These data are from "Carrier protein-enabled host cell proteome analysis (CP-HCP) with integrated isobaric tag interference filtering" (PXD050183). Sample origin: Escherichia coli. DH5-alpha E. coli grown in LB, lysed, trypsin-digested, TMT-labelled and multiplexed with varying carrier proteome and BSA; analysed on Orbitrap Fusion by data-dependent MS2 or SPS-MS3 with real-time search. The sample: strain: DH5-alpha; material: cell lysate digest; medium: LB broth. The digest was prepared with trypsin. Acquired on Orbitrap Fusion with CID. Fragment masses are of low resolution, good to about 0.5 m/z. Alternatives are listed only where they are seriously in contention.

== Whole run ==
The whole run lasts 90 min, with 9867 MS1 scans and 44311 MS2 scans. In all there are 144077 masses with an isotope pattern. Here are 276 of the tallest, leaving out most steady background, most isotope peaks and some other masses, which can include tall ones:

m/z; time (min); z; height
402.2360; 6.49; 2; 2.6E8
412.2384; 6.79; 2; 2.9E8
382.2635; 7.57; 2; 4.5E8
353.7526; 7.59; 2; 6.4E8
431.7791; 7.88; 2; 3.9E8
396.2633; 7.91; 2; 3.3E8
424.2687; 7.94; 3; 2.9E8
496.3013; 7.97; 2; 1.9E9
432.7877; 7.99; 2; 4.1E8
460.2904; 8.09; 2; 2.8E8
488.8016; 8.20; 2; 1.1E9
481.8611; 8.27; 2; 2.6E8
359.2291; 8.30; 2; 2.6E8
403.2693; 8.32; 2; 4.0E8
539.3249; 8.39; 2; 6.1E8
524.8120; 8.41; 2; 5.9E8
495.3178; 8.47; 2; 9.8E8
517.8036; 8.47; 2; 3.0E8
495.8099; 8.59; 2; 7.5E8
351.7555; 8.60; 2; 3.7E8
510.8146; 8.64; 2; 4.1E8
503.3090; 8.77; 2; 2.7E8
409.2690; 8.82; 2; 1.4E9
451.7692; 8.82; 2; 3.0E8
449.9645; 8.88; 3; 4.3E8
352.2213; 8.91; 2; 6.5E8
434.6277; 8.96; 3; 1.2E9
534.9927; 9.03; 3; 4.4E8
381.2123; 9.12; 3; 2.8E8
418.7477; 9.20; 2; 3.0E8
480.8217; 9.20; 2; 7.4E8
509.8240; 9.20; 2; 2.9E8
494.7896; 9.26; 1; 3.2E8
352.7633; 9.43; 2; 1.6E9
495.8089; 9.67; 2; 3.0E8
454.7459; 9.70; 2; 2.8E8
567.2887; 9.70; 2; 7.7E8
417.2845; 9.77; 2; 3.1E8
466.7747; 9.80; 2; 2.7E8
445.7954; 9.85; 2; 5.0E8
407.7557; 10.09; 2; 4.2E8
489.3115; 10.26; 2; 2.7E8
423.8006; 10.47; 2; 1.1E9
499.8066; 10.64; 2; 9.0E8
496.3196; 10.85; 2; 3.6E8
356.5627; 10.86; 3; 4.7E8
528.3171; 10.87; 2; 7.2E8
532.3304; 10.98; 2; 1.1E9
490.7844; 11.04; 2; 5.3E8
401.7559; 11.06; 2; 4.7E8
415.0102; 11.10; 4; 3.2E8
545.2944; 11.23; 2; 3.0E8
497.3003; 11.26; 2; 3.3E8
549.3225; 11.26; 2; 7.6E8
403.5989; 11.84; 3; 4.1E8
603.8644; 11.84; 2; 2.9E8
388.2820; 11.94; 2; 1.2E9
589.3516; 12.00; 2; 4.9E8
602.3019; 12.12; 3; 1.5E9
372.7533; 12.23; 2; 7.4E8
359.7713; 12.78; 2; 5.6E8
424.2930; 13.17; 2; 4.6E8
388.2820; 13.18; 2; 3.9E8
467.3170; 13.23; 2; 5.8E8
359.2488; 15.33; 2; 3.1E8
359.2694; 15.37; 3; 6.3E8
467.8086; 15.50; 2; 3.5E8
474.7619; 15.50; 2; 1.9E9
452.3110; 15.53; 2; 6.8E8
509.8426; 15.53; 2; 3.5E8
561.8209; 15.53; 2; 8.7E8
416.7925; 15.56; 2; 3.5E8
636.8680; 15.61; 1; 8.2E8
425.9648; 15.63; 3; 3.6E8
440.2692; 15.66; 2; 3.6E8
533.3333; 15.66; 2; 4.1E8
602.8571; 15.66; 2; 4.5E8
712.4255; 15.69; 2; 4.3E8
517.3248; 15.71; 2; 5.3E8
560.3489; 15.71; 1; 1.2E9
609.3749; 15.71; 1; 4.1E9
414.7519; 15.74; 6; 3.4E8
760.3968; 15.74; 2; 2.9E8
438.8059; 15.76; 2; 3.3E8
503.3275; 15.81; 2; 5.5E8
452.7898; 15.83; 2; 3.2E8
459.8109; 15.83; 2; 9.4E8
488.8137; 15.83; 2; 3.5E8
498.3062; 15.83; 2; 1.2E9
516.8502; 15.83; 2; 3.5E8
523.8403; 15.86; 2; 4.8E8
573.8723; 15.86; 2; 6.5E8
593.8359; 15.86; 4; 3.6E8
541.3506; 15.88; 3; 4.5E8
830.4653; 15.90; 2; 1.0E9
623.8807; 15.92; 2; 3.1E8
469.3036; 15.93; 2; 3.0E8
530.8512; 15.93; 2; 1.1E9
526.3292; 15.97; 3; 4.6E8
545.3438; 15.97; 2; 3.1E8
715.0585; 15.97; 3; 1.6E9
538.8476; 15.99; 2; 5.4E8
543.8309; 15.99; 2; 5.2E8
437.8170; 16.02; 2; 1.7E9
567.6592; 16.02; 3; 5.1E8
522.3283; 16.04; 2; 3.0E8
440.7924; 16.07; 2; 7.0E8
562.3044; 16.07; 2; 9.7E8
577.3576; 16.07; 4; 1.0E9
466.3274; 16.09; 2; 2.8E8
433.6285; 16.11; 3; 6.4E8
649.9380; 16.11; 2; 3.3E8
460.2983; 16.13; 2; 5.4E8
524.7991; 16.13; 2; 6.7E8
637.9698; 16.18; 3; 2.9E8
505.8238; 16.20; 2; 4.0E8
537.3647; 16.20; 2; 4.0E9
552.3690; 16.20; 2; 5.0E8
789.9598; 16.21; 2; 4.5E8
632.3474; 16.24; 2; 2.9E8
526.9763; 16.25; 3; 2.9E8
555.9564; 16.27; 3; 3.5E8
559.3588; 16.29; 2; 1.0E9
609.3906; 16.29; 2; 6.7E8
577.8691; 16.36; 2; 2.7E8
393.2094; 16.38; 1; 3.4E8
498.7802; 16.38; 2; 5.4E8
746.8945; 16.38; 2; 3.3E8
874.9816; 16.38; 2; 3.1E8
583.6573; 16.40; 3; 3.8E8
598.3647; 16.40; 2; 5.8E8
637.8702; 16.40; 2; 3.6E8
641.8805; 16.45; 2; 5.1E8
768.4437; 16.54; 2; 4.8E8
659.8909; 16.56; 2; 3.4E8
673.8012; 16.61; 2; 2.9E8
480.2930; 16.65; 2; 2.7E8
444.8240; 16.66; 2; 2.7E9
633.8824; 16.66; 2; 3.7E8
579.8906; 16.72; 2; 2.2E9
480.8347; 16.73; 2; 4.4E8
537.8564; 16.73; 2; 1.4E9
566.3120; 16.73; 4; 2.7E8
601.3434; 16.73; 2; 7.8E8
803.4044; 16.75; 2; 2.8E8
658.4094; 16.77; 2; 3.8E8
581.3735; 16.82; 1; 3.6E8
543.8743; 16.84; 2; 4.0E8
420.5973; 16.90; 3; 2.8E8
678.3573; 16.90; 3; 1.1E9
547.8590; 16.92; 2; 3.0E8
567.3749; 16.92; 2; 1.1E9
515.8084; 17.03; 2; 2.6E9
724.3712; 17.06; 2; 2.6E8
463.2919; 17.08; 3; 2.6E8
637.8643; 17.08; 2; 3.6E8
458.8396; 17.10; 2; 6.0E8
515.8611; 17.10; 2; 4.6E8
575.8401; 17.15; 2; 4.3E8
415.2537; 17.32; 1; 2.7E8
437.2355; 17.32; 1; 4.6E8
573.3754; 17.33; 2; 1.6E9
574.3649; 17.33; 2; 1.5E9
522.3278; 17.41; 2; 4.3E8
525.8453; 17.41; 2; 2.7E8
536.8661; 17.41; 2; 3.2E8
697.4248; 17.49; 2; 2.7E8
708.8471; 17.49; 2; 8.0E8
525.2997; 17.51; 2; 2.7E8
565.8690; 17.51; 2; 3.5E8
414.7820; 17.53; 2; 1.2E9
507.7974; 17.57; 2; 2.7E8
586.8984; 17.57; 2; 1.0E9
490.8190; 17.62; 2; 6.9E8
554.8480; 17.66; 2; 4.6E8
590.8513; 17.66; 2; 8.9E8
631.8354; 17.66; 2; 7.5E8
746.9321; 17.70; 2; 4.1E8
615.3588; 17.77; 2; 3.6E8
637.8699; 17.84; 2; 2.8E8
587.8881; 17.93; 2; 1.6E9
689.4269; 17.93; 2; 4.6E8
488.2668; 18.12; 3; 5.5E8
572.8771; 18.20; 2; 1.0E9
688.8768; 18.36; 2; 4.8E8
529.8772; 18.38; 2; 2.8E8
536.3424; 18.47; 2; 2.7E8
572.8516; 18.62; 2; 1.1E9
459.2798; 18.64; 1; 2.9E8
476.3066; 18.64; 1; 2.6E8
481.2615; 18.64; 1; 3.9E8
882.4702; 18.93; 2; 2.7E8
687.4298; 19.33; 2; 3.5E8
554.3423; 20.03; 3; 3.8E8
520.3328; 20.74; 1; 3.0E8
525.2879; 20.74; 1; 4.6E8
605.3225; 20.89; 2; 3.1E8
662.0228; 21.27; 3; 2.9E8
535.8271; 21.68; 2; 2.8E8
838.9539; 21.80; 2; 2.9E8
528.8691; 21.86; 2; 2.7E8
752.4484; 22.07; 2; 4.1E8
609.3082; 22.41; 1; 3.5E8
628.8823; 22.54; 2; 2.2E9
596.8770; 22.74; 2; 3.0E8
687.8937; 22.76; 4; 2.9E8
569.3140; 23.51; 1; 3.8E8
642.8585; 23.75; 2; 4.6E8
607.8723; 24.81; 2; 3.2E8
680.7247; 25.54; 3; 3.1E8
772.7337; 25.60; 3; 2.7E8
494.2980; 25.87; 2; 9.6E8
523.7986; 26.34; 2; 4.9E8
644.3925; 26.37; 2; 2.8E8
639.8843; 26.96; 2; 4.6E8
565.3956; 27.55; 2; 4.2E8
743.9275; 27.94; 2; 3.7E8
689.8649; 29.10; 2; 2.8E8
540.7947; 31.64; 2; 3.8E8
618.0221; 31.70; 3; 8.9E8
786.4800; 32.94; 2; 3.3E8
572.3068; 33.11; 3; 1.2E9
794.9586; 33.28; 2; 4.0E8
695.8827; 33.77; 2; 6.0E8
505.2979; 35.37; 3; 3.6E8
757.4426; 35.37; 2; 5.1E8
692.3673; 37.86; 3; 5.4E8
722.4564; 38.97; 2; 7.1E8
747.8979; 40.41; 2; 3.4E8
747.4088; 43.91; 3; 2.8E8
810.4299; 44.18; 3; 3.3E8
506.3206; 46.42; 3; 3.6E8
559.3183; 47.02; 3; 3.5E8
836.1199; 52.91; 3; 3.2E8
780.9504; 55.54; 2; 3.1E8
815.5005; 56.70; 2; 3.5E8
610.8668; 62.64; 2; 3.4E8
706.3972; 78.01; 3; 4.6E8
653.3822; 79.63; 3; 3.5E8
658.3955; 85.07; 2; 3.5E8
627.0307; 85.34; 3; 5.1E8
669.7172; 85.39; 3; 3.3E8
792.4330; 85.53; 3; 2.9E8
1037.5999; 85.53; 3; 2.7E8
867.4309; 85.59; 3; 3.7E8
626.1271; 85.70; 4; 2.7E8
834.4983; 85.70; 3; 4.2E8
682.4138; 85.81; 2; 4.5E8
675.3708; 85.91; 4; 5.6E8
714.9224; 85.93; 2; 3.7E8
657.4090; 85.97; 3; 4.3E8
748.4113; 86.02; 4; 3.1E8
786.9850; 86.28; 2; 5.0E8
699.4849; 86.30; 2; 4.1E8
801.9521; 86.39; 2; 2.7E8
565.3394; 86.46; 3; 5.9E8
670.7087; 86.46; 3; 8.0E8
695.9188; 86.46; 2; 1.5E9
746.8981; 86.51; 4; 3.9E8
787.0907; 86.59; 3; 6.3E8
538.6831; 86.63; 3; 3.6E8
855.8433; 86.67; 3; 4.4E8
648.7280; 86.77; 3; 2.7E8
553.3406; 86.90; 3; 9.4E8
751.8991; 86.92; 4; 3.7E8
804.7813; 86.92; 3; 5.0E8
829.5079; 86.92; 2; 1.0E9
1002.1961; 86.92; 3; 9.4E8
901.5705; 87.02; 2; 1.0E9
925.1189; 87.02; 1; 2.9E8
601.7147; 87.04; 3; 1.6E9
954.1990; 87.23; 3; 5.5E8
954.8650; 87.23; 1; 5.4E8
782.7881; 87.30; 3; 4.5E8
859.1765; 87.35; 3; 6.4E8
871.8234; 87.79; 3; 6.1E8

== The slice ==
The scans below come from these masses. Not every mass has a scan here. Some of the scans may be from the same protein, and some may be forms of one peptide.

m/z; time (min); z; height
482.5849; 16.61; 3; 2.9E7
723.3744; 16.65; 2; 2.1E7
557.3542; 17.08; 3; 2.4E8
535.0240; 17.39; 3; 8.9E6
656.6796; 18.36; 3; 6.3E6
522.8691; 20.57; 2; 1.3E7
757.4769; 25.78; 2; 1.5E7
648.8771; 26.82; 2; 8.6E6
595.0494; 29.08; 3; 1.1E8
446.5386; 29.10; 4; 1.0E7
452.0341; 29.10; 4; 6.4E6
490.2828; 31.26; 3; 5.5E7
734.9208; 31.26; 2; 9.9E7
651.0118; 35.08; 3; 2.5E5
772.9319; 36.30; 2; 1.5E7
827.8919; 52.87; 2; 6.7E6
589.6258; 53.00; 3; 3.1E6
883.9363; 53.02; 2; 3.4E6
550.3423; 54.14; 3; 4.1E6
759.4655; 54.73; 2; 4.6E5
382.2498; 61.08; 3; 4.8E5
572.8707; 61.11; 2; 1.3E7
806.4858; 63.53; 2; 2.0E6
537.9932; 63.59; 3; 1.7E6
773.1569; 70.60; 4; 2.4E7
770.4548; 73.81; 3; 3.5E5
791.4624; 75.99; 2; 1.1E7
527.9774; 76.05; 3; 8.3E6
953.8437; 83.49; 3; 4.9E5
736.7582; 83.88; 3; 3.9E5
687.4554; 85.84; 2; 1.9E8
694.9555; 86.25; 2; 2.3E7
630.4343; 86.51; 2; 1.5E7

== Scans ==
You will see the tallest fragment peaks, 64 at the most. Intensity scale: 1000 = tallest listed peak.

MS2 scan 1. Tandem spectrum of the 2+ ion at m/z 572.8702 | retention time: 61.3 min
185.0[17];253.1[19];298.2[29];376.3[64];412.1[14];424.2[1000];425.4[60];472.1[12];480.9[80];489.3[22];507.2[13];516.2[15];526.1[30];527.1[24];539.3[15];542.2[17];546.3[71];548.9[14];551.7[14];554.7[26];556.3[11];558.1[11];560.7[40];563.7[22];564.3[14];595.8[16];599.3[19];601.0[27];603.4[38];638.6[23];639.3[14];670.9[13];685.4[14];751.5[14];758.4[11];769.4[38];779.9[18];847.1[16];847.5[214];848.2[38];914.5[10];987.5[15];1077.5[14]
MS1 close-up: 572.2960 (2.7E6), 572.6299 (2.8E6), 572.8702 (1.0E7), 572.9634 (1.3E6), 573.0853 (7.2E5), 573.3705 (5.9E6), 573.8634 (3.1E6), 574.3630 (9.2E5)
Interpreted peaks: y1 = 376.3 | y2 = 489.3 | y3 = 546.3 | y4 = 603.4 | y6 = 847.5 | y6(2+) = 424.2 | y7(2+) = 480.9 | b3 = 298.2 | b5 = 542.2 | b6 = 599.3 | b8 = 769.4 | p-H2O(2+) = 563.7
Candidate sequences:
1. ALIPFGGIK[+229.1629] | firm

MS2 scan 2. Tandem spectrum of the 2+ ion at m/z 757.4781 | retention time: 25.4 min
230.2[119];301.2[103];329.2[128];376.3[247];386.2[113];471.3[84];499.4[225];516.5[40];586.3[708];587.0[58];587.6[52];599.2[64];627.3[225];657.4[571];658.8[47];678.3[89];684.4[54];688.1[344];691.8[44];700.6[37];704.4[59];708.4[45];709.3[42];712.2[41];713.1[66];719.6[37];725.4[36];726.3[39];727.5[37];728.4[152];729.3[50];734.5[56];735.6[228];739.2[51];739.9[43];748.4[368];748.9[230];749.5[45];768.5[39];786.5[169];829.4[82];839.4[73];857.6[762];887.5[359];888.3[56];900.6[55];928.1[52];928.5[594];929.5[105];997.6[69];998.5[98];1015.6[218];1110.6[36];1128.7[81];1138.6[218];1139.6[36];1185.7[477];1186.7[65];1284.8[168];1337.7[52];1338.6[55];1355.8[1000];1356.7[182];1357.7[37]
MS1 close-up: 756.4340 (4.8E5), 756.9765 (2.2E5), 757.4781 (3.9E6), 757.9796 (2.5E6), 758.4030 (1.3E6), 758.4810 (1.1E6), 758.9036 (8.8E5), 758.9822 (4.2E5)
Interpreted peaks: y1 = 376.3 | y3 = 586.3 | y4 = 657.4 | y5 = 786.5 | y6 = 887.5 | y7 = 1015.6 | y8 = 1128.7 | y9 = 1185.7 | b1 = 329.2 | b2 = 386.2 | b3 = 499.4 | b4 = 627.3 | b5 = 728.4 | b6 = 857.6 | b7 = 928.5 | b9 = 1138.6 | y5-H2O = 768.5 | y7-NH3 = 998.5 | b6-H2O = 839.4 | a1 = 301.2 | a7 = 900.6 | a3 or y2-H2O = 471.3 | p-H2O(2+) = 748.4 | b5+i = 729.3 | b7+i = 929.5 | b9+i = 1139.6 | y9+i = 1186.7
Candidate sequences:
1. [+229.1629]-VGLQTEAPLK[+229.1629] | firm

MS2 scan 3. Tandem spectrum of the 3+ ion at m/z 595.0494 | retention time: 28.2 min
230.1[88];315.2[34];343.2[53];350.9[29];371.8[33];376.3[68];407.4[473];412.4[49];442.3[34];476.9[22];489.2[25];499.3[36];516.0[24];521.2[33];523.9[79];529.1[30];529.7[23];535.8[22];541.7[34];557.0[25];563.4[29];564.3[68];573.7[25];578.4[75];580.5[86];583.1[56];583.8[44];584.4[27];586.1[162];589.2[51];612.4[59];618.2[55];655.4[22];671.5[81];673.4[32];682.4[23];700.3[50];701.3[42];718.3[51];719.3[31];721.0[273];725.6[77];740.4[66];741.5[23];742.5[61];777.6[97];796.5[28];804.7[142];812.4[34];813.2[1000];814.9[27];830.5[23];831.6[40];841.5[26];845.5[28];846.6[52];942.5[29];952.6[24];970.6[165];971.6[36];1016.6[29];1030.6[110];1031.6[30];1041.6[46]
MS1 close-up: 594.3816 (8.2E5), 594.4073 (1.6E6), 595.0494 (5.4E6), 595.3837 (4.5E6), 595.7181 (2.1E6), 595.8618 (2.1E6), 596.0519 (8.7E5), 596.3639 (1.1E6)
Interpreted peaks: y4 = 742.5 | y5(2+) = 407.4 | y6 = 942.5 | y8(2+) = 586.1 | y10(2+) = 671.5 | y11(2+) = 721.0 | b1 = 343.2 | b2 = 442.3 | b3 = 499.3 | b4 = 612.4 | b5 = 740.4 | b6 = 841.5 | b7 = 970.6 | b8 = 1041.6 | b11(2+) = 804.7 | b7-H2O = 952.6 | a1 = 315.2 | b5+i = 741.5 | b7+i = 971.6
Candidate sequences:
1. [+229.1629]-IVGLQTEAPLK[+229.1629]R | firm

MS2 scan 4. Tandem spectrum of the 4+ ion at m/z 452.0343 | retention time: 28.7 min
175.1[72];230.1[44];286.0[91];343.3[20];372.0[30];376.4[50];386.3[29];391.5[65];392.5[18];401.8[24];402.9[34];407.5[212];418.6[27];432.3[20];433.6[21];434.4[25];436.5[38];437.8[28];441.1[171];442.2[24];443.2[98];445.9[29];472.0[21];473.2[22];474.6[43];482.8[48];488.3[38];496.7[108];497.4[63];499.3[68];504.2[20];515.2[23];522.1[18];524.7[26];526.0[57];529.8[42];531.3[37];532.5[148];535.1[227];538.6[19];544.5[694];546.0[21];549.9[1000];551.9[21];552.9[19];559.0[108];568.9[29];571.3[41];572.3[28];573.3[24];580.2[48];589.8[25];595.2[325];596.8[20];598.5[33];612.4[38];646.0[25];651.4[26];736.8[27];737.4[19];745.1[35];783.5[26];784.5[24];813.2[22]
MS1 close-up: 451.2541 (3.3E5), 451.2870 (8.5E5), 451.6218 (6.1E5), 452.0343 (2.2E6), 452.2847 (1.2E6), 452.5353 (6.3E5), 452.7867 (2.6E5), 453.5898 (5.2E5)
Interpreted peaks: y1 = 175.1 | y5(2+) = 407.5 | b1 = 343.3 | b3 = 499.3 | b4 = 612.4 | b7(2+) = 496.7 | y2 or b8(2+) = 532.5
Candidate sequences:
1. [+229.1629]-IVGLQTEAPLK[+229.1629]R plus a sodium ion in place of a proton (+21.982 Da), site not determined | tentative

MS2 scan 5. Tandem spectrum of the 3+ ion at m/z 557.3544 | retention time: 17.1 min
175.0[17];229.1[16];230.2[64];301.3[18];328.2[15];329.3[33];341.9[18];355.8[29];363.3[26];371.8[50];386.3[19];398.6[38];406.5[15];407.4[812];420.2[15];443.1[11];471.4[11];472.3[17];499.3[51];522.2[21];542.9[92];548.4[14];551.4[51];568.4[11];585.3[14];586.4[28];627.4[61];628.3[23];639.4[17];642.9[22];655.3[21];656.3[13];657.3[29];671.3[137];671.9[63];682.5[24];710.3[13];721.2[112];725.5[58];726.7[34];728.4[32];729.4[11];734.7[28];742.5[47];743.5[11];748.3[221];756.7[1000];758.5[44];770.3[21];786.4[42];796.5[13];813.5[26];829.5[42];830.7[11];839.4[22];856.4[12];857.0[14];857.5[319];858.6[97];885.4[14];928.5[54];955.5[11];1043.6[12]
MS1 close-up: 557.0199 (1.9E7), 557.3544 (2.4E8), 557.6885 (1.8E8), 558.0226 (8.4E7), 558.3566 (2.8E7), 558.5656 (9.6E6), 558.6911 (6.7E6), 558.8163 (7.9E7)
Relative to scan 3, the neutral mass is about 113.08 Da lighter. Recurring here: that scan's y4, y5(2+), y8(2+) and y10(2+). Moved by the same mass: scan 3's b2 to 329.3 (b1 here), b4 to 499.3 (b3 here), b6 to 728.4 (b5 here), b7 to 857.5 (b6 here), b8 to 928.5 (b7 here).
Interpreted peaks: y4 = 742.5 | y4(2+) = 371.8 | y5 = 813.5 | y5(2+) = 407.4 | y7 = 1043.6 | y7(2+) = 522.2 | y8(2+) = 586.4 | y9(2+) = 642.9 | y10(2+) = 671.3 | b1 = 329.3 | b3 = 499.3 | b5 = 728.4 | b6 = 857.5 | b7 = 928.5 | b10(2+) = 748.3 | y4-NH3 = 725.5 | b5-H2O(2+) = 355.8 | b6-H2O = 839.4 | b5+i = 729.4 | y4+i = 743.5 | b6+i = 858.6
Candidate sequences:
1. [+229.1629]-VGLQTEAPLK[+229.1629]R | firm

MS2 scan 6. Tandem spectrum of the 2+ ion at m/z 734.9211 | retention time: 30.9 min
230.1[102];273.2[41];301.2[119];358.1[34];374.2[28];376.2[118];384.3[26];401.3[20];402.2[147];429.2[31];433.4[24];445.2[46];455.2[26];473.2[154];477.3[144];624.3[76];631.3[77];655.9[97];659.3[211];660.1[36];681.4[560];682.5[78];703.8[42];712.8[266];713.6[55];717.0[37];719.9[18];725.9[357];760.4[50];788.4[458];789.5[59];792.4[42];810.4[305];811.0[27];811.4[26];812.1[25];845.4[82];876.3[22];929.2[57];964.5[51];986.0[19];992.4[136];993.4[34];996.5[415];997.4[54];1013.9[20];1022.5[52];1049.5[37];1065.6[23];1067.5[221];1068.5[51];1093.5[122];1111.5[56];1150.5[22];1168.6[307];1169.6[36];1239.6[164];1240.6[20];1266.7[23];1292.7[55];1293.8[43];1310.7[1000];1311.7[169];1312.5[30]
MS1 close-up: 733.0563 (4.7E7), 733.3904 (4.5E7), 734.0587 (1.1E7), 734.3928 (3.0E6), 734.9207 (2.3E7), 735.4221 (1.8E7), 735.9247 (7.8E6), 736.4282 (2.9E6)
Interpreted peaks: y1 = 376.2 | y2 = 477.3 | y3 = 624.3 | y4 = 681.4 | y5 = 810.4 | y6 = 996.5 | y7 = 1067.5 | y8 = 1168.6 | b1 = 301.2 | b2 = 402.2 | b3 = 473.2 | b4 = 659.3 | b5 = 788.4 | b6 = 845.4 | b7 = 992.4 | b8 = 1093.5 | y1-H2O = 358.1 | y5-H2O = 792.4 | y7-H2O = 1049.5 | y8-H2O = 1150.5 | b2-H2O = 384.3 | b3-H2O = 455.2 | a1 = 273.2 | a2 = 374.2 | a3 = 445.2 | a5 = 760.4 | a7 = 964.5 | a8 = 1065.6 | p-H2O(2+) = 725.9 | y4+i = 682.5 | b5+i = 789.5 | b7+i = 993.4 | y6+i = 997.4 | y7+i = 1068.5 | y8+i = 1169.6
Candidate sequences:
1. [+229.1629]-ATAWEGFTK[+229.1629] | firm

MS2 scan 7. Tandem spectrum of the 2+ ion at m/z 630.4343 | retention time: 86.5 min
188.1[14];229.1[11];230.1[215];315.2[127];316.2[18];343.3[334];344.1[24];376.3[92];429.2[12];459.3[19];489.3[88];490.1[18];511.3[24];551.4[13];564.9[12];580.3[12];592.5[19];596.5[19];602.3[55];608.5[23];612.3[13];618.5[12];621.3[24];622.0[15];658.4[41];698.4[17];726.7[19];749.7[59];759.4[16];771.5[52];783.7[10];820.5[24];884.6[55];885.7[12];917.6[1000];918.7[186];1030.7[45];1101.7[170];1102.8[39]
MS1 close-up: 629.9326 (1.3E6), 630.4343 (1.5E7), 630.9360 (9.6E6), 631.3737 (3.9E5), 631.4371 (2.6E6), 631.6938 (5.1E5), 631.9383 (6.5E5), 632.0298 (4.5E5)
Interpreted peaks: y1 = 376.3 | y2 = 489.3 | y3 = 602.3 | y4 = 749.7 | y5 = 820.5 | y6 = 917.6 | b1 = 343.3 | b3 = 511.3 | b4 = 658.4 | b5 = 771.5 | b6 = 884.6 | a1 = 315.2 | p-H2O(2+) = 621.3 | y2+i = 490.1 | b6+i = 885.7 | y6+i = 918.7
Candidate sequences:
1. [+229.1629]-LPAFIIK[+229.1629] | firm

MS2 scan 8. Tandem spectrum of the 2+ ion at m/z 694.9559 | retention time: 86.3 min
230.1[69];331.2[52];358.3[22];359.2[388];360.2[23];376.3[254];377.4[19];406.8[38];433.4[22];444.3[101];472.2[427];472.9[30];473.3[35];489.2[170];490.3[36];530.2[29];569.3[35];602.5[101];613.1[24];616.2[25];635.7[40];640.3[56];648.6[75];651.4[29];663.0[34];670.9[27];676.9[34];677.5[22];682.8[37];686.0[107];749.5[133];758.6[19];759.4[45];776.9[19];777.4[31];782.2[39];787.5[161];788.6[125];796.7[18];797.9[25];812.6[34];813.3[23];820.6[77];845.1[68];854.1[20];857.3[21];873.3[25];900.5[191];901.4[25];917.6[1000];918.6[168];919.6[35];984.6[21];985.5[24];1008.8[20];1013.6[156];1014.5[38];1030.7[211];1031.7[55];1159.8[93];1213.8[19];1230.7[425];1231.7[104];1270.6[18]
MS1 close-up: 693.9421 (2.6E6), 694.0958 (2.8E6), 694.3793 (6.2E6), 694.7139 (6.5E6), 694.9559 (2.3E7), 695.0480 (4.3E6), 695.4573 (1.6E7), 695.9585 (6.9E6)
Against scan 7, this peptide measures about 129.04 Da heavier. The peaks in common include scan 7's y1, y2, y3, y4, y5 and y6. Moved by the same mass: scan 7's b1 to 472.2 (b2 here), b3 to 640.3 (b4 here), b4 to 787.5 (b5 here), b5 to 900.5 (b6 here), b6 to 1013.6 (b7 here).
Interpreted peaks: y1 = 376.3 | y2 = 489.2 | y3 = 602.5 | y4 = 749.5 | y5 = 820.6 | y6 = 917.6 | y7 = 1030.7 | b1 = 359.2 | b2 = 472.2 | b3 = 569.3 | b4 = 640.3 | b5 = 787.5 | b6 = 900.5 | b7 = 1013.6 | y1-H2O = 358.3 | a1 = 331.2 | a2 = 444.3 | a5 = 759.4 | p-H2O(2+) = 686.0 | b1+i = 360.2 | y1+i = 377.4 | y2+i = 490.3 | b6+i = 901.4 | y6+i = 918.6 | b7+i = 1014.5 | y7+i = 1031.7
Candidate sequences:
1. [+229.1629]-ELPAFIIK[+229.1629] | firm

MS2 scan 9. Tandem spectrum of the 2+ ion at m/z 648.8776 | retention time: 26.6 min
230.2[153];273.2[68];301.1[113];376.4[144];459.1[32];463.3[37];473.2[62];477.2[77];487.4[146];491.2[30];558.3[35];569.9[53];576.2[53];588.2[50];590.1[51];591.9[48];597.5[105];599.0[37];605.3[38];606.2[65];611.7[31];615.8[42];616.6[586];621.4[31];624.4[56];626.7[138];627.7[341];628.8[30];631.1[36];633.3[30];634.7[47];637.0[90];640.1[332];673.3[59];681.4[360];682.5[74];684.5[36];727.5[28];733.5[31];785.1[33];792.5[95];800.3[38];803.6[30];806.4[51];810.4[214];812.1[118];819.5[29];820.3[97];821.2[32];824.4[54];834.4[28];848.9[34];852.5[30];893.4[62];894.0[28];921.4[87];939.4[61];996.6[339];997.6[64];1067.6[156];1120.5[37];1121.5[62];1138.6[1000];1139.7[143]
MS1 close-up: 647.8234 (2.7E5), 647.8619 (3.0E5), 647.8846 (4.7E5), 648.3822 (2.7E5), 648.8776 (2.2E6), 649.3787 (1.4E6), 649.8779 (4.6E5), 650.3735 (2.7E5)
Relative to scan 6, this peptide measures about 172.09 Da lighter. Shared peaks include scan 6's b1, y1, y2, y3, y4, y5 and y6. Shifted by that mass: that scan's b4 to 487.4 (b2 here), b5 to 616.6 (b3 here), b6 to 673.3 (b4 here), b7 to 820.3 (b5 here), b8 to 921.4 (b6 here).
Interpreted peaks: y1 = 376.4 | y2 = 477.2 | y3 = 624.4 | y4 = 681.4 | y5 = 810.4 | y6 = 996.6 | b1 = 301.1 | b2 = 487.4 | b3 = 616.6 | b4 = 673.3 | b5 = 820.3 | b6 = 921.4 | a1 = 273.2 | a3 = 588.2 | a6 = 893.4 | y5-H2O or a5 = 792.5 | p-H2O(2+) = 640.1 | y4+i = 682.5 | b5+i = 821.2 | y6+i = 997.6
Candidate sequences:
1. [+229.1629]-AWEGFTK[+229.1629] | firm

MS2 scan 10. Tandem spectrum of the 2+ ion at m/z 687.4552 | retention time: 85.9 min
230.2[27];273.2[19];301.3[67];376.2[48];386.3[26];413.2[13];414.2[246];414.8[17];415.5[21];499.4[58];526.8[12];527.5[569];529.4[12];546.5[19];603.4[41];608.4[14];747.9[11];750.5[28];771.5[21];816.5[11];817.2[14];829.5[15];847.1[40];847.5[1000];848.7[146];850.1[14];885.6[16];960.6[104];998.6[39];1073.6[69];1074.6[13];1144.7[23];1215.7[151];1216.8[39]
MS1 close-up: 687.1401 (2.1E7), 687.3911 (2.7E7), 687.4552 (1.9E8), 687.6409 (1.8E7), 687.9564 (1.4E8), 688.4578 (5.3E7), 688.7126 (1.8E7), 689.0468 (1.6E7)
Compared with scan 1, the neutral mass is about 229.17 Da heavier. The peaks in common include scan 1's y1, y4 and y6. Shifted by that mass: scan 1's b3 to 527.5, b5 to 771.5, b8 to 998.6.
Interpreted peaks: y1 = 376.2 | y4 = 603.4 | y5 = 750.5 | y6 = 847.5 | y7 = 960.6 | y8 = 1073.6 | b1 = 301.3 | b2 = 414.2 | b3 = 527.5 | b5 = 771.5 | b7 = 885.6 | b8 = 998.6 | a1 = 273.2 | a2 = 386.3 | a3 = 499.4 | y6+i = 848.7 | y8+i = 1074.6
Candidate sequences:
1. [+229.1629]-ALIPFGGIK[+229.1629] | firm

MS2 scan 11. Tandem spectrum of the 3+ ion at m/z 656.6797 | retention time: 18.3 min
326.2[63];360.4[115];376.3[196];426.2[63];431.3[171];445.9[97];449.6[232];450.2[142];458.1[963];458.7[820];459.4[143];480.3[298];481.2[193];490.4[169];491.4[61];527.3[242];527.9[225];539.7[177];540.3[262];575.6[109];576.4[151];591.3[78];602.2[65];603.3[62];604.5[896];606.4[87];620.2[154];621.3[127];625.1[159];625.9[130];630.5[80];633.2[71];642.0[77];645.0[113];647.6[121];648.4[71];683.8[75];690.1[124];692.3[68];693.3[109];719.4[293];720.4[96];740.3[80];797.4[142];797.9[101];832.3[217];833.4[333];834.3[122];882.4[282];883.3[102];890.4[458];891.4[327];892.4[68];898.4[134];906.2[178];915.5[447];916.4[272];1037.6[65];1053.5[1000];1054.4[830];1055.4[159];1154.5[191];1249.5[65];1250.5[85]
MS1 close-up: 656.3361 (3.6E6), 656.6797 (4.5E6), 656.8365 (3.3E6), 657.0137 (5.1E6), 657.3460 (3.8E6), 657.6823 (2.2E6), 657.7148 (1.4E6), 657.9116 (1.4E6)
Interpreted peaks: y1 = 376.3 | y2 = 490.4 | y4 = 719.4 | y4(2+) = 360.4 | y6 = 915.5 | y6(2+) = 458.1 | y7(2+) = 539.7 | b4 = 630.5 | b6 = 890.4 | b6(2+) = 445.9 | b7 = 1053.5 | b7(2+) = 527.3 | b8(2+) = 575.6 | b12(2+) = 797.4 | y6-NH3 = 898.4 | y2+i = 491.4 | y4+i = 720.4 | b6+i = 891.4 | y6+i = 916.4 | b7+i = 1054.4
Candidate sequences:
1. [+229.1629]-VGDEPYYPVNDNK[+229.1629] | firm

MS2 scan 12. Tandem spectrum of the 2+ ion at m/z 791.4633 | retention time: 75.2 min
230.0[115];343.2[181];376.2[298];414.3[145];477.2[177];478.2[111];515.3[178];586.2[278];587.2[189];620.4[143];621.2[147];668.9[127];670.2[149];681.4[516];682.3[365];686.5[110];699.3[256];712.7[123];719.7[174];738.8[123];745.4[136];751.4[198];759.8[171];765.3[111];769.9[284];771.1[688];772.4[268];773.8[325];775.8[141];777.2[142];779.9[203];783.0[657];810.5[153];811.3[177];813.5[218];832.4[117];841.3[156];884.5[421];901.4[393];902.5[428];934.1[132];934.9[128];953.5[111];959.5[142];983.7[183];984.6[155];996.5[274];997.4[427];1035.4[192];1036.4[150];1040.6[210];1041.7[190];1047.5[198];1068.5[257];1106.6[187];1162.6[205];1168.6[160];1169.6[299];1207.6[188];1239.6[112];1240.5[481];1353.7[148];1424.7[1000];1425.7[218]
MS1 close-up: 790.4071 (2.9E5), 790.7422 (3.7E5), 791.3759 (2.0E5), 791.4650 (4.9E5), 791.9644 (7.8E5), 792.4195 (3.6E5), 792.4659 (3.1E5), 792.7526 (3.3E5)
Relative to scan 6, the neutral mass is about 113.08 Da heavier. Shared peaks include scan 6's y1, y2, y4, y5, y6 and y8. Shifted by that mass: scan 6's b1 to 414.3 (b2 here), b2 to 515.3 (b3 here), b3 to 586.2 (b4 here), b4 to 772.4 (b5 here), b5 to 901.4 (b6 here).
Interpreted peaks: y1 = 376.2 | y2 = 477.2 | y4 = 681.4 | y5 = 810.5 | y6 = 996.5 | y8 = 1168.6 | y9 = 1239.6 | y9(2+) = 620.4 | b1 = 343.2 | b2 = 414.3 | b3 = 515.3 | b4 = 586.2 | b5 = 772.4 | b6 = 901.4
Candidate sequences:
1. [+229.1629]-LATAWEGFTK[+229.1629] | firm

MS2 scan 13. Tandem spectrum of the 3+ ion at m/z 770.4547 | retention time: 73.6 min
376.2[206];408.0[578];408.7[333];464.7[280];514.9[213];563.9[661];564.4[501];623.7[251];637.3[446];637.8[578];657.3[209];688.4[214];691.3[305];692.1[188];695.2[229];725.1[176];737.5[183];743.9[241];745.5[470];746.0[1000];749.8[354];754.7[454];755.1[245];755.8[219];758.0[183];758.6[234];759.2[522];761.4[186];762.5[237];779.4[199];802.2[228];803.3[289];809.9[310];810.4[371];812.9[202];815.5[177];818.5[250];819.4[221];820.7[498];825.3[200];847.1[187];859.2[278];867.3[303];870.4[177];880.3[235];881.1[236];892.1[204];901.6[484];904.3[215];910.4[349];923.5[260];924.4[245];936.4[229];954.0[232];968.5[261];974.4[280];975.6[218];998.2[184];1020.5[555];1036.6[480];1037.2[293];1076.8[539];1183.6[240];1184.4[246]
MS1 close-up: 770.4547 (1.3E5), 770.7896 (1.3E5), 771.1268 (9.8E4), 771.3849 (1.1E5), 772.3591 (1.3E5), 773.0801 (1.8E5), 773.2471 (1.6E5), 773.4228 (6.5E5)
Interpreted peaks: y1 = 376.2 | y4 = 691.3 | y5 = 820.7 | y7 = 1036.6 | y8 = 1183.6 | b3 = 815.5 | b3(2+) = 408.7 | b6(2+) = 563.9 | b7(2+) = 637.8 | b8(2+) = 688.4 | b9(2+) = 746.0 | b10(2+) = 810.4 | b11(2+) = 867.3
Candidate sequences:
1. [+229.1629]-IK[+229.1629]DLVVFTDENNSK[+229.1629] | firm

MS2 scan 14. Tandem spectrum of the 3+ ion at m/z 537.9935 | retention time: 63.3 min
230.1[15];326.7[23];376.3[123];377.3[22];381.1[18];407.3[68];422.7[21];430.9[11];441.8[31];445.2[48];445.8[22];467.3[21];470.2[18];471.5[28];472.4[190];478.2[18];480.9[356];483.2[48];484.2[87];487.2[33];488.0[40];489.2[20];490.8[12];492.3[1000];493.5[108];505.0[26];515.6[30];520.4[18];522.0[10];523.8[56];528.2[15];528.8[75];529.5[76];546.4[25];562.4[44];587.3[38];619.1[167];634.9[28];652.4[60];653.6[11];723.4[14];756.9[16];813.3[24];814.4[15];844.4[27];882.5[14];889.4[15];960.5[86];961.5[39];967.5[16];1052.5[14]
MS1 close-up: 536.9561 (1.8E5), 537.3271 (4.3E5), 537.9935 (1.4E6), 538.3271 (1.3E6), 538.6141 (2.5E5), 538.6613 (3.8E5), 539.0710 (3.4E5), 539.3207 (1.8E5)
Interpreted peaks: y1 = 376.3 | y3 = 652.4 | y3(2+) = 326.7 | y6(2+) = 467.3 | b6 = 889.4 | b6(2+) = 445.2 | b7 = 960.5 | b7(2+) = 480.9 | b9(2+) = 619.1 | y3+i = 653.6 | b7+i = 961.5
Candidate sequences:
1. [+229.1629]-FTNSPLAIYK[+229.1629] | good

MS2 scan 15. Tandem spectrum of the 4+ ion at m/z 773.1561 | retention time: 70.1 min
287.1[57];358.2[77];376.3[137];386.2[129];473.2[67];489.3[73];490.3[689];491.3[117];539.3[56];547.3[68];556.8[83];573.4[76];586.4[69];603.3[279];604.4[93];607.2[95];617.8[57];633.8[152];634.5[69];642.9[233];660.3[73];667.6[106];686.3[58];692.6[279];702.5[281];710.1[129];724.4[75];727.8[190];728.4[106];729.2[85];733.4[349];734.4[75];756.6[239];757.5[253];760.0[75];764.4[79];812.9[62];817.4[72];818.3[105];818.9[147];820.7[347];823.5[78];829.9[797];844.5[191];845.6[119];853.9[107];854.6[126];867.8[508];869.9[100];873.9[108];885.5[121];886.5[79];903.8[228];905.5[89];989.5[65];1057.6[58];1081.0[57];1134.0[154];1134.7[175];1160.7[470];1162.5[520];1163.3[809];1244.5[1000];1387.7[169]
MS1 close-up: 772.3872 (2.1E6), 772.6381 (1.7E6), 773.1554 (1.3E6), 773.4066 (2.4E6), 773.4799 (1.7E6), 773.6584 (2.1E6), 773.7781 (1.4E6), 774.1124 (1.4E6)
Interpreted peaks: y1 = 376.3 | y2 = 490.3 | y3 = 603.3 | y5 = 823.5 | y11(2+) = 724.4 | y13(2+) = 818.3 | y14(2+) = 853.9 | y15(2+) = 903.8 | y17(2+) = 989.5 | y17(3+) = 660.3 | b3 = 539.3 | b8(2+) = 556.8 | b9(2+) = 607.2 | b10(2+) = 642.9 | b12(2+) = 727.8 | b20(2+) = 1134.0 | b20(3+) = 756.6 | b21(2+) = 1162.5 | b22(2+) = 1244.5 | b22(3+) = 829.9 | b23(3+) = 867.8 | b24(3+) = 905.5 | y1-H2O = 358.2 | y3-NH3 = 586.4 | b11(2+) or y18-H2O(3+) = 692.6 | y2+i = 491.3 | y3+i = 604.4
Candidate sequences:
1. [+229.1629]-THAPVDFDTAVASTITSHDAGYINK[+229.1629] | firm

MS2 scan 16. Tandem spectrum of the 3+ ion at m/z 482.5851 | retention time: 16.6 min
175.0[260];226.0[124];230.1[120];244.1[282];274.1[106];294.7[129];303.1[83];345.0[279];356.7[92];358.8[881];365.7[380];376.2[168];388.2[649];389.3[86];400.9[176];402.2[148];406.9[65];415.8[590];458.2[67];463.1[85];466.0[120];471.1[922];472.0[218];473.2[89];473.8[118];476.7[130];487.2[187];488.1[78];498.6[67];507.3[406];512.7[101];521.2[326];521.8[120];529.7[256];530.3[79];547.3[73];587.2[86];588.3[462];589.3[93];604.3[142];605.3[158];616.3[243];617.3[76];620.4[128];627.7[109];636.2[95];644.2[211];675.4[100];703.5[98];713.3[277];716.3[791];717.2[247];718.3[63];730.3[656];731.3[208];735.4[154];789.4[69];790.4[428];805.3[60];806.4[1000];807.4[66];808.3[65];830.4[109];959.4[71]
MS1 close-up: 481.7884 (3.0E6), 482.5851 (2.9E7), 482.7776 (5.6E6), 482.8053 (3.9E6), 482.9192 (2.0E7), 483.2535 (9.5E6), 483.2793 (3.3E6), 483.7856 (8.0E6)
Interpreted peaks: y1 = 175.0 | y2 = 274.1 | y3 = 388.2 | y4 = 487.2 | y5 = 616.3 | y6 = 730.3 | y6(2+) = 365.7 | b2 = 402.2 | b3 = 588.3 | b4 = 716.3 | b4(2+) = 358.8 | b5 = 830.4 | b5(2+) = 415.8 | b6 = 959.4 | b7(2+) = 529.7 | b9(2+) = 636.2 | y6-NH3 = 713.3 | b5-H2O(2+) = 406.9 | b6-H2O(2+) = 471.1 | p-H2O(3+) = 476.7 | y3+i = 389.3 | y4+i = 488.1 | b3+i = 589.3 | y5+i = 617.3 | b4+i = 717.2 | y6+i = 731.3
Candidate sequences:
1. [+229.1629]-GDWQNEVNVR | firm

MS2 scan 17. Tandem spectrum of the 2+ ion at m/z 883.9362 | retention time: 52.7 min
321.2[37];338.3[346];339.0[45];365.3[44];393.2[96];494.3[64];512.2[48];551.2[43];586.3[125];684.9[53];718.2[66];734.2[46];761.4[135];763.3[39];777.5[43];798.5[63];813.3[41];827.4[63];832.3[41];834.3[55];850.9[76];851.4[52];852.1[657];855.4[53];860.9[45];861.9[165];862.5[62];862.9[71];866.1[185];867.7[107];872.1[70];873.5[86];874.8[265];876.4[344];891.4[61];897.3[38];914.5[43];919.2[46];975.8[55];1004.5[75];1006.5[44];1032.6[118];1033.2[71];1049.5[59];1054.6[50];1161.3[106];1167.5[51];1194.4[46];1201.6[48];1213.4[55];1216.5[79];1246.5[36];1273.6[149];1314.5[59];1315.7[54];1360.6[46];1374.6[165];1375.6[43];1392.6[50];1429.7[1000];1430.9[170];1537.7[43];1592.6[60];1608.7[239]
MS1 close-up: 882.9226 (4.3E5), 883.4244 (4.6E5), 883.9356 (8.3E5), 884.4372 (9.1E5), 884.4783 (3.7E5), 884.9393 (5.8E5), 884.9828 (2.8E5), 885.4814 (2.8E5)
Interpreted peaks: y2 = 338.3 | y5 = 763.3 | y6 = 891.4 | y7 = 1006.5 | y9 = 1216.5 | y10 = 1273.6 | y11 = 1374.6 | b1 = 393.2 | b2 = 494.3 | b5 = 761.4 | b6 = 876.4 | b7 = 1004.5 | b8 = 1167.5 | b9 = 1314.5 | b10 = 1429.7 | b11 = 1592.6 | y2-NH3 = 321.2 | a1 = 365.3 | p-H2O(2+) = 874.8 | b9+i = 1315.7 | y11+i = 1375.6
Candidate sequences:
1. [+229.1629]-YTGPIDQYFDYR | firm

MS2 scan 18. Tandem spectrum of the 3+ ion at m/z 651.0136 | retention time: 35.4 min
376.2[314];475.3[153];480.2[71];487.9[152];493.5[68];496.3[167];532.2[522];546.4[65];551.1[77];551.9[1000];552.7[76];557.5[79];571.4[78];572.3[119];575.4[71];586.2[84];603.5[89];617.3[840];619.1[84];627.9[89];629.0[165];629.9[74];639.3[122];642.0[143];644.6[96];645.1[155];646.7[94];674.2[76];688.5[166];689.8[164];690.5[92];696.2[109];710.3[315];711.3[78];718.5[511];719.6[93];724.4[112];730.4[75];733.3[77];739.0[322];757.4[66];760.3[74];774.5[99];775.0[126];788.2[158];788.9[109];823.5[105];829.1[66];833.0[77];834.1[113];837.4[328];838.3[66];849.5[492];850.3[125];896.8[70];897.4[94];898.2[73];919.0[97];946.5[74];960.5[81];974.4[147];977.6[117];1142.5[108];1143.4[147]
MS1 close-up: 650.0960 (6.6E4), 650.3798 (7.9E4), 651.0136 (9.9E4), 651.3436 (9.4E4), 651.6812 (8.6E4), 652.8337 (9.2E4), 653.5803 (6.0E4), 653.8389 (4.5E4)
Interpreted peaks: y1 = 376.2 | y3 = 532.2 | y4 = 718.5 | y5 = 849.5 | y6 = 977.6 | b4 = 690.5 | b5 = 837.4 | b6 = 974.4 | b6(2+) = 487.9 | b7(2+) = 551.9 | b8(2+) = 617.3 | b9(2+) = 710.3 | b11(2+) = 788.2 | b3-H2O = 571.4 | b3-NH3 = 572.3 | y2 or b2 = 475.3 | y10(2+) or b10(2+) = 739.0 | p-H2O(3+) = 645.1 | y4+i = 719.6 | b5+i = 838.3
Candidate sequences:
1. [+229.1629]-NMNTFHQMWGVK[+229.1629] | firm

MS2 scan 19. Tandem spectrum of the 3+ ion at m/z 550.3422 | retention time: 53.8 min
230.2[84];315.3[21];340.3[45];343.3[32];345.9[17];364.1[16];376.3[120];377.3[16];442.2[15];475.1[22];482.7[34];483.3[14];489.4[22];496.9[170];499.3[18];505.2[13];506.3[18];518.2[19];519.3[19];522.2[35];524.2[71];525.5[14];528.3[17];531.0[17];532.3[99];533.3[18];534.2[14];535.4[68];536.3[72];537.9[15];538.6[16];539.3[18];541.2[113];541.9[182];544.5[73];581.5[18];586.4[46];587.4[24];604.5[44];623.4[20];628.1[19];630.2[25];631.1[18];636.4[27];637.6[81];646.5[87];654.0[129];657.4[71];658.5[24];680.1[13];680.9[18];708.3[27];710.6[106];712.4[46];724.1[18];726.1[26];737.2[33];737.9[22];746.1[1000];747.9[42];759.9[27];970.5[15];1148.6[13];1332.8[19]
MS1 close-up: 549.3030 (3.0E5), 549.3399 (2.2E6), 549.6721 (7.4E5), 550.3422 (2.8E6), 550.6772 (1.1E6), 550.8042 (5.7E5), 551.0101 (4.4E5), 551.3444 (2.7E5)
Interpreted peaks: y1 = 376.3 | y2 = 489.4 | y3 = 586.4 | y4 = 657.4 | y9(2+) = 604.5 | y10(2+) = 654.0 | b1 = 343.3 | b7(2+) = 496.9 | b8(2+) = 532.3 | b10(2+) = 637.6 | a1 = 315.3 | p-H2O(3+) = 544.5 | y1+i = 377.3 | y3+i = 587.4 | y4+i = 658.5
Candidate sequences:
1. [+229.1629]-IVGLQTEAPLK[+229.1629], carrying a sodium ion in place of a proton (+21.982 Da) at an undetermined site | tentative

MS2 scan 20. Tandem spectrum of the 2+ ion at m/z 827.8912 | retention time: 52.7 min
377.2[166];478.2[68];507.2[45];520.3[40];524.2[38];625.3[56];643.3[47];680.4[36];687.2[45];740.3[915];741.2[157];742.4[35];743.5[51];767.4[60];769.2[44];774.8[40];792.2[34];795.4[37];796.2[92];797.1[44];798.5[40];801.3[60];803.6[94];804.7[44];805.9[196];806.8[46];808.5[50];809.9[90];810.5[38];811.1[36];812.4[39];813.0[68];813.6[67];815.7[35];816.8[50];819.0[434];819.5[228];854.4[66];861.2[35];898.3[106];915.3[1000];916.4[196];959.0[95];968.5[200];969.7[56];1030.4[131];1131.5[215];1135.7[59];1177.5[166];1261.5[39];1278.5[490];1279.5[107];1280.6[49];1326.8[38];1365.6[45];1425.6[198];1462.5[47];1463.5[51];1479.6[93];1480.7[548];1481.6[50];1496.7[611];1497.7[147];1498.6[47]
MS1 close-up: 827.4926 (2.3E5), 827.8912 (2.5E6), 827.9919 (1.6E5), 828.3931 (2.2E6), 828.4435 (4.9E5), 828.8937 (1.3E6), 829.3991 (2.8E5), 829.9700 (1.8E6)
Interpreted peaks: y4 = 524.2 | y5 = 687.2 | y6 = 801.3 | y7 = 915.3 | y8 = 1030.4 | y9 = 1177.5 | y10 = 1278.5 | b2 = 478.2 | b3 = 625.3 | b4 = 740.3 | b5 = 854.4 | b6 = 968.5 | b7 = 1131.5 | b9 = 1365.6 | b10 = 1480.7 | y4-NH3 = 507.2 | y7-NH3 = 898.3 | b10-NH3 = 1463.5 | b1 or y3 = 377.2 | p-H2O(2+) = 819.0 | b4+i = 741.2 | y7+i = 916.4 | y10+i = 1279.5 | b10+i = 1481.6
Candidate sequences:
1. [+229.1629]-FTFDNNYFSDR | firm

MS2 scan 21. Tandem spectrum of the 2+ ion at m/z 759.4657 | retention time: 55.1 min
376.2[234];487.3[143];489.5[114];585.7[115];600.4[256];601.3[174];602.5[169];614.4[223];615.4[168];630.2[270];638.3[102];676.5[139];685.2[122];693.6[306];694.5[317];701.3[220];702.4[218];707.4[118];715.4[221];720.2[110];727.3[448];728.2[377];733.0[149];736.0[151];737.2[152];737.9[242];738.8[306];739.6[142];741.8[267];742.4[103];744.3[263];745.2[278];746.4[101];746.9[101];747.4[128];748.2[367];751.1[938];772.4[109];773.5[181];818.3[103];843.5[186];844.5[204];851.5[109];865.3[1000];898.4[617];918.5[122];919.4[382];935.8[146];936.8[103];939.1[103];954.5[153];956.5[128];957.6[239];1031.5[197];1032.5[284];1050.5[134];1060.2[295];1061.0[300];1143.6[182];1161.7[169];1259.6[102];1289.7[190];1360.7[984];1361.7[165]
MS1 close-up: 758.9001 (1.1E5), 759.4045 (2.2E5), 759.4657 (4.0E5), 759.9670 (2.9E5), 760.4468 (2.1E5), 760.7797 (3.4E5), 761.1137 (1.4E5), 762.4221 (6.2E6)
Interpreted peaks: y1 = 376.2 | y6 = 918.5 | y7 = 1031.5 | b2 = 487.3 | b3 = 600.4 | b4 = 701.3 | b5 = 772.4 | b6 = 843.5 | b7 = 956.5 | y8-NH3 = 1143.6
Candidate sequences:
1. [+229.1629]-QEITAALWK[+229.1629] | good

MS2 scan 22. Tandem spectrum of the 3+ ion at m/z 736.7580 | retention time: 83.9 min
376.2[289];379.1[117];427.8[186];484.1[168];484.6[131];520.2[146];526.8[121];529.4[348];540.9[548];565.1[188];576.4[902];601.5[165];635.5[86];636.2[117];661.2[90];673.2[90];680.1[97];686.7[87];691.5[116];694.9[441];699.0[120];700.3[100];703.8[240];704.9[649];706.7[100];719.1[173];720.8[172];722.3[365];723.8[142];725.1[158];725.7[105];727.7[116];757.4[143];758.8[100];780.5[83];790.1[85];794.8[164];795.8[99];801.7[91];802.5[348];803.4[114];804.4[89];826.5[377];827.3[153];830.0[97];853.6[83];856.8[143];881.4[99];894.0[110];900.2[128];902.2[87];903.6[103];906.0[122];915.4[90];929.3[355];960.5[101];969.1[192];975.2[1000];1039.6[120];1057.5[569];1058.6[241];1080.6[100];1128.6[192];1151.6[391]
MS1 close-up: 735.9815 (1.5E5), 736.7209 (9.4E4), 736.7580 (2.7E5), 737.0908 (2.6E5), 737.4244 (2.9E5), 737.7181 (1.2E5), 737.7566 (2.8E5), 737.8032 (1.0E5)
Interpreted peaks: y1 = 376.2 | y5 = 802.5 | y6 = 903.6 | y7 = 960.5 | y8 = 1057.5 | y9 = 1128.6 | y13(2+) = 826.5 | b5(2+) = 427.8 | b7 = 1080.6 | b7(2+) = 540.9 | b8 = 1151.6 | b8(2+) = 576.4 | b11(2+) = 703.8 | b11-H2O(2+) = 694.9 | y8(2+) or a3 = 529.4 | y5+i = 803.4 | y8+i = 1058.6
Candidate sequences:
1. [+229.1629]-DIVHC[+57.0215]LIAPGTPLSEK[+229.1629] | firm

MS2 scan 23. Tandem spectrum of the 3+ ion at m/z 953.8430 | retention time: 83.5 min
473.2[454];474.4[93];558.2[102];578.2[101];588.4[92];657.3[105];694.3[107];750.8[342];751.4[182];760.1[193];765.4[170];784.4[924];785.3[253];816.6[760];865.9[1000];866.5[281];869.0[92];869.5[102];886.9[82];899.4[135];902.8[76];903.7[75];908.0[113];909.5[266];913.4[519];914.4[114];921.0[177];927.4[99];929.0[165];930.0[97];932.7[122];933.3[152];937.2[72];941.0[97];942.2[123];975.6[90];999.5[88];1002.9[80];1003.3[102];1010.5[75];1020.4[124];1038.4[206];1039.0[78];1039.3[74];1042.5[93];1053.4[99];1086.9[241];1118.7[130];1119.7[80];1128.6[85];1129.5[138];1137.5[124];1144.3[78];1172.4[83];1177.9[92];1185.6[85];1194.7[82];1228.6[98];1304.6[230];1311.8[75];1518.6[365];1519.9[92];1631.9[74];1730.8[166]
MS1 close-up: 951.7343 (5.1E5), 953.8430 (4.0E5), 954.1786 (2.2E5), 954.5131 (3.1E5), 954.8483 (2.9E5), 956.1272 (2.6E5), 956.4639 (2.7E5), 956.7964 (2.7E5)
Interpreted peaks: y3 = 588.4 | y5 = 784.4 | y6 = 913.4 | y7 = 1042.5 | y8 = 1129.5 | y9 = 1228.6 | y17(2+) = 999.5 | b4 = 765.4 | b10 = 1304.6 | b12 = 1518.6 | b12(2+) = 760.1 | b13 = 1631.9 | b13(2+) = 816.6 | b14 = 1730.8 | b14(2+) = 865.9 | b15(2+) = 909.5 | b17(2+) = 1038.4 | b18(2+) = 1086.9 | b11-H2O(2+) = 694.3 | b12-H2O(2+) = 750.8 | b2 or y2 = 473.2 | y5+i = 785.3 | y6+i = 914.4
Candidate sequences:
1. [+229.1629]-QDYEPQGASVTILVSEEPVDPK[+229.1629] | firm

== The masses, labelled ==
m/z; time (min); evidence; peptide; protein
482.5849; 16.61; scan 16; [+229.1629]-GDWQNEVNVR; pflB
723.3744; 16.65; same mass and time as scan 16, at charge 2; [+229.1629]-GDWQNEVNVR; pflB
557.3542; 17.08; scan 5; [+229.1629]-VGLQTEAPLK[+229.1629]R; pflB
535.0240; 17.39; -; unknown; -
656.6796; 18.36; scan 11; [+229.1629]-VGDEPYYPVNDNK[+229.1629]; glf
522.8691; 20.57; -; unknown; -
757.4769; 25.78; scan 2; [+229.1629]-VGLQTEAPLK[+229.1629]; pflB
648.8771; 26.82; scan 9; [+229.1629]-AWEGFTK[+229.1629]; pflB
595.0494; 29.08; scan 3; [+229.1629]-IVGLQTEAPLK[+229.1629]R; pflB
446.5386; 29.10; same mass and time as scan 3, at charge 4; [+229.1629]-IVGLQTEAPLK[+229.1629]R; pflB
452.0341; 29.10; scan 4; [+229.1629]-IVGLQTEAPLK[+229.1629]R, carrying a sodium ion in place of a proton (+21.982 Da) at an undetermined site (only a guess); pflB, if the peptide is right
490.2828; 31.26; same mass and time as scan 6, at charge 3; [+229.1629]-ATAWEGFTK[+229.1629]; pflB
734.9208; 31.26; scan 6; [+229.1629]-ATAWEGFTK[+229.1629]; pflB
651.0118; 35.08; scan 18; [+229.1629]-NMNTFHQMWGVK[+229.1629]; glf
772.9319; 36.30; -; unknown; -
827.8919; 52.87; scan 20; [+229.1629]-FTFDNNYFSDR; glf
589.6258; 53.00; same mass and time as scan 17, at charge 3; [+229.1629]-YTGPIDQYFDYR; glf
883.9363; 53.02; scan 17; [+229.1629]-YTGPIDQYFDYR; glf
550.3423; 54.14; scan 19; [+229.1629]-IVGLQTEAPLK[+229.1629] and a sodium ion in place of a proton (+21.982 Da), position not fixed by the fragments (only a guess); pflB, if the peptide is right
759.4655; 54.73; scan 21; [+229.1629]-QEITAALWK[+229.1629]; speD
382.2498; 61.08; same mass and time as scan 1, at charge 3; ALIPFGGIK[+229.1629]; pflB
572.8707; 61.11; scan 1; ALIPFGGIK[+229.1629]; pflB
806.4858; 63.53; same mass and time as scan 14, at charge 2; [+229.1629]-FTNSPLAIYK[+229.1629]; glf
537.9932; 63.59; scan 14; [+229.1629]-FTNSPLAIYK[+229.1629]; glf
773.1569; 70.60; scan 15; [+229.1629]-THAPVDFDTAVASTITSHDAGYINK[+229.1629]; pflB
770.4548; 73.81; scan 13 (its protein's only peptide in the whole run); [+229.1629]-IK[+229.1629]DLVVFTDENNSK[+229.1629]; waaY (rests on one peptide)
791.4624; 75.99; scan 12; [+229.1629]-LATAWEGFTK[+229.1629]; pflB
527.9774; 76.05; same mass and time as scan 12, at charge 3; [+229.1629]-LATAWEGFTK[+229.1629]; pflB
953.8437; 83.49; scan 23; [+229.1629]-QDYEPQGASVTILVSEEPVDPK[+229.1629]; speD
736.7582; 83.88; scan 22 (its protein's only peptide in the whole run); [+229.1629]-DIVHC[+57.0215]LIAPGTPLSEK[+229.1629]; ydfH (rests on one peptide)
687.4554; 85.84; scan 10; [+229.1629]-ALIPFGGIK[+229.1629]; pflB
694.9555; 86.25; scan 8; [+229.1629]-ELPAFIIK[+229.1629]; glf
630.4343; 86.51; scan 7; [+229.1629]-LPAFIIK[+229.1629]; glf

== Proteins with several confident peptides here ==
- Scans 1, 2, 3, 5, 6, 9, 10, 12, 15 and 16: 9 peptides of Formate acetyltransferase 1 (pflB, P09373). These scans cover residues 8-27, 68-92 and 97-117 of its 760 residues. Scans 4 and 19 may belong here too.
- Scans 7, 8, 11, 14, 17, 18 and 20: 7 peptides of UDP-galactopyranose mutase (glf, P37747). These scans cover residues 78-87, 96-107, 162-169, 175-185, 229-240 and 305-317 of its 367 residues.
- Scans 21 and 23: 2 peptides of S-adenosylmethionine decarboxylase proenzyme (speD, P0A7F7). These scans cover residues 69-90 and 242-250 of its 264 residues.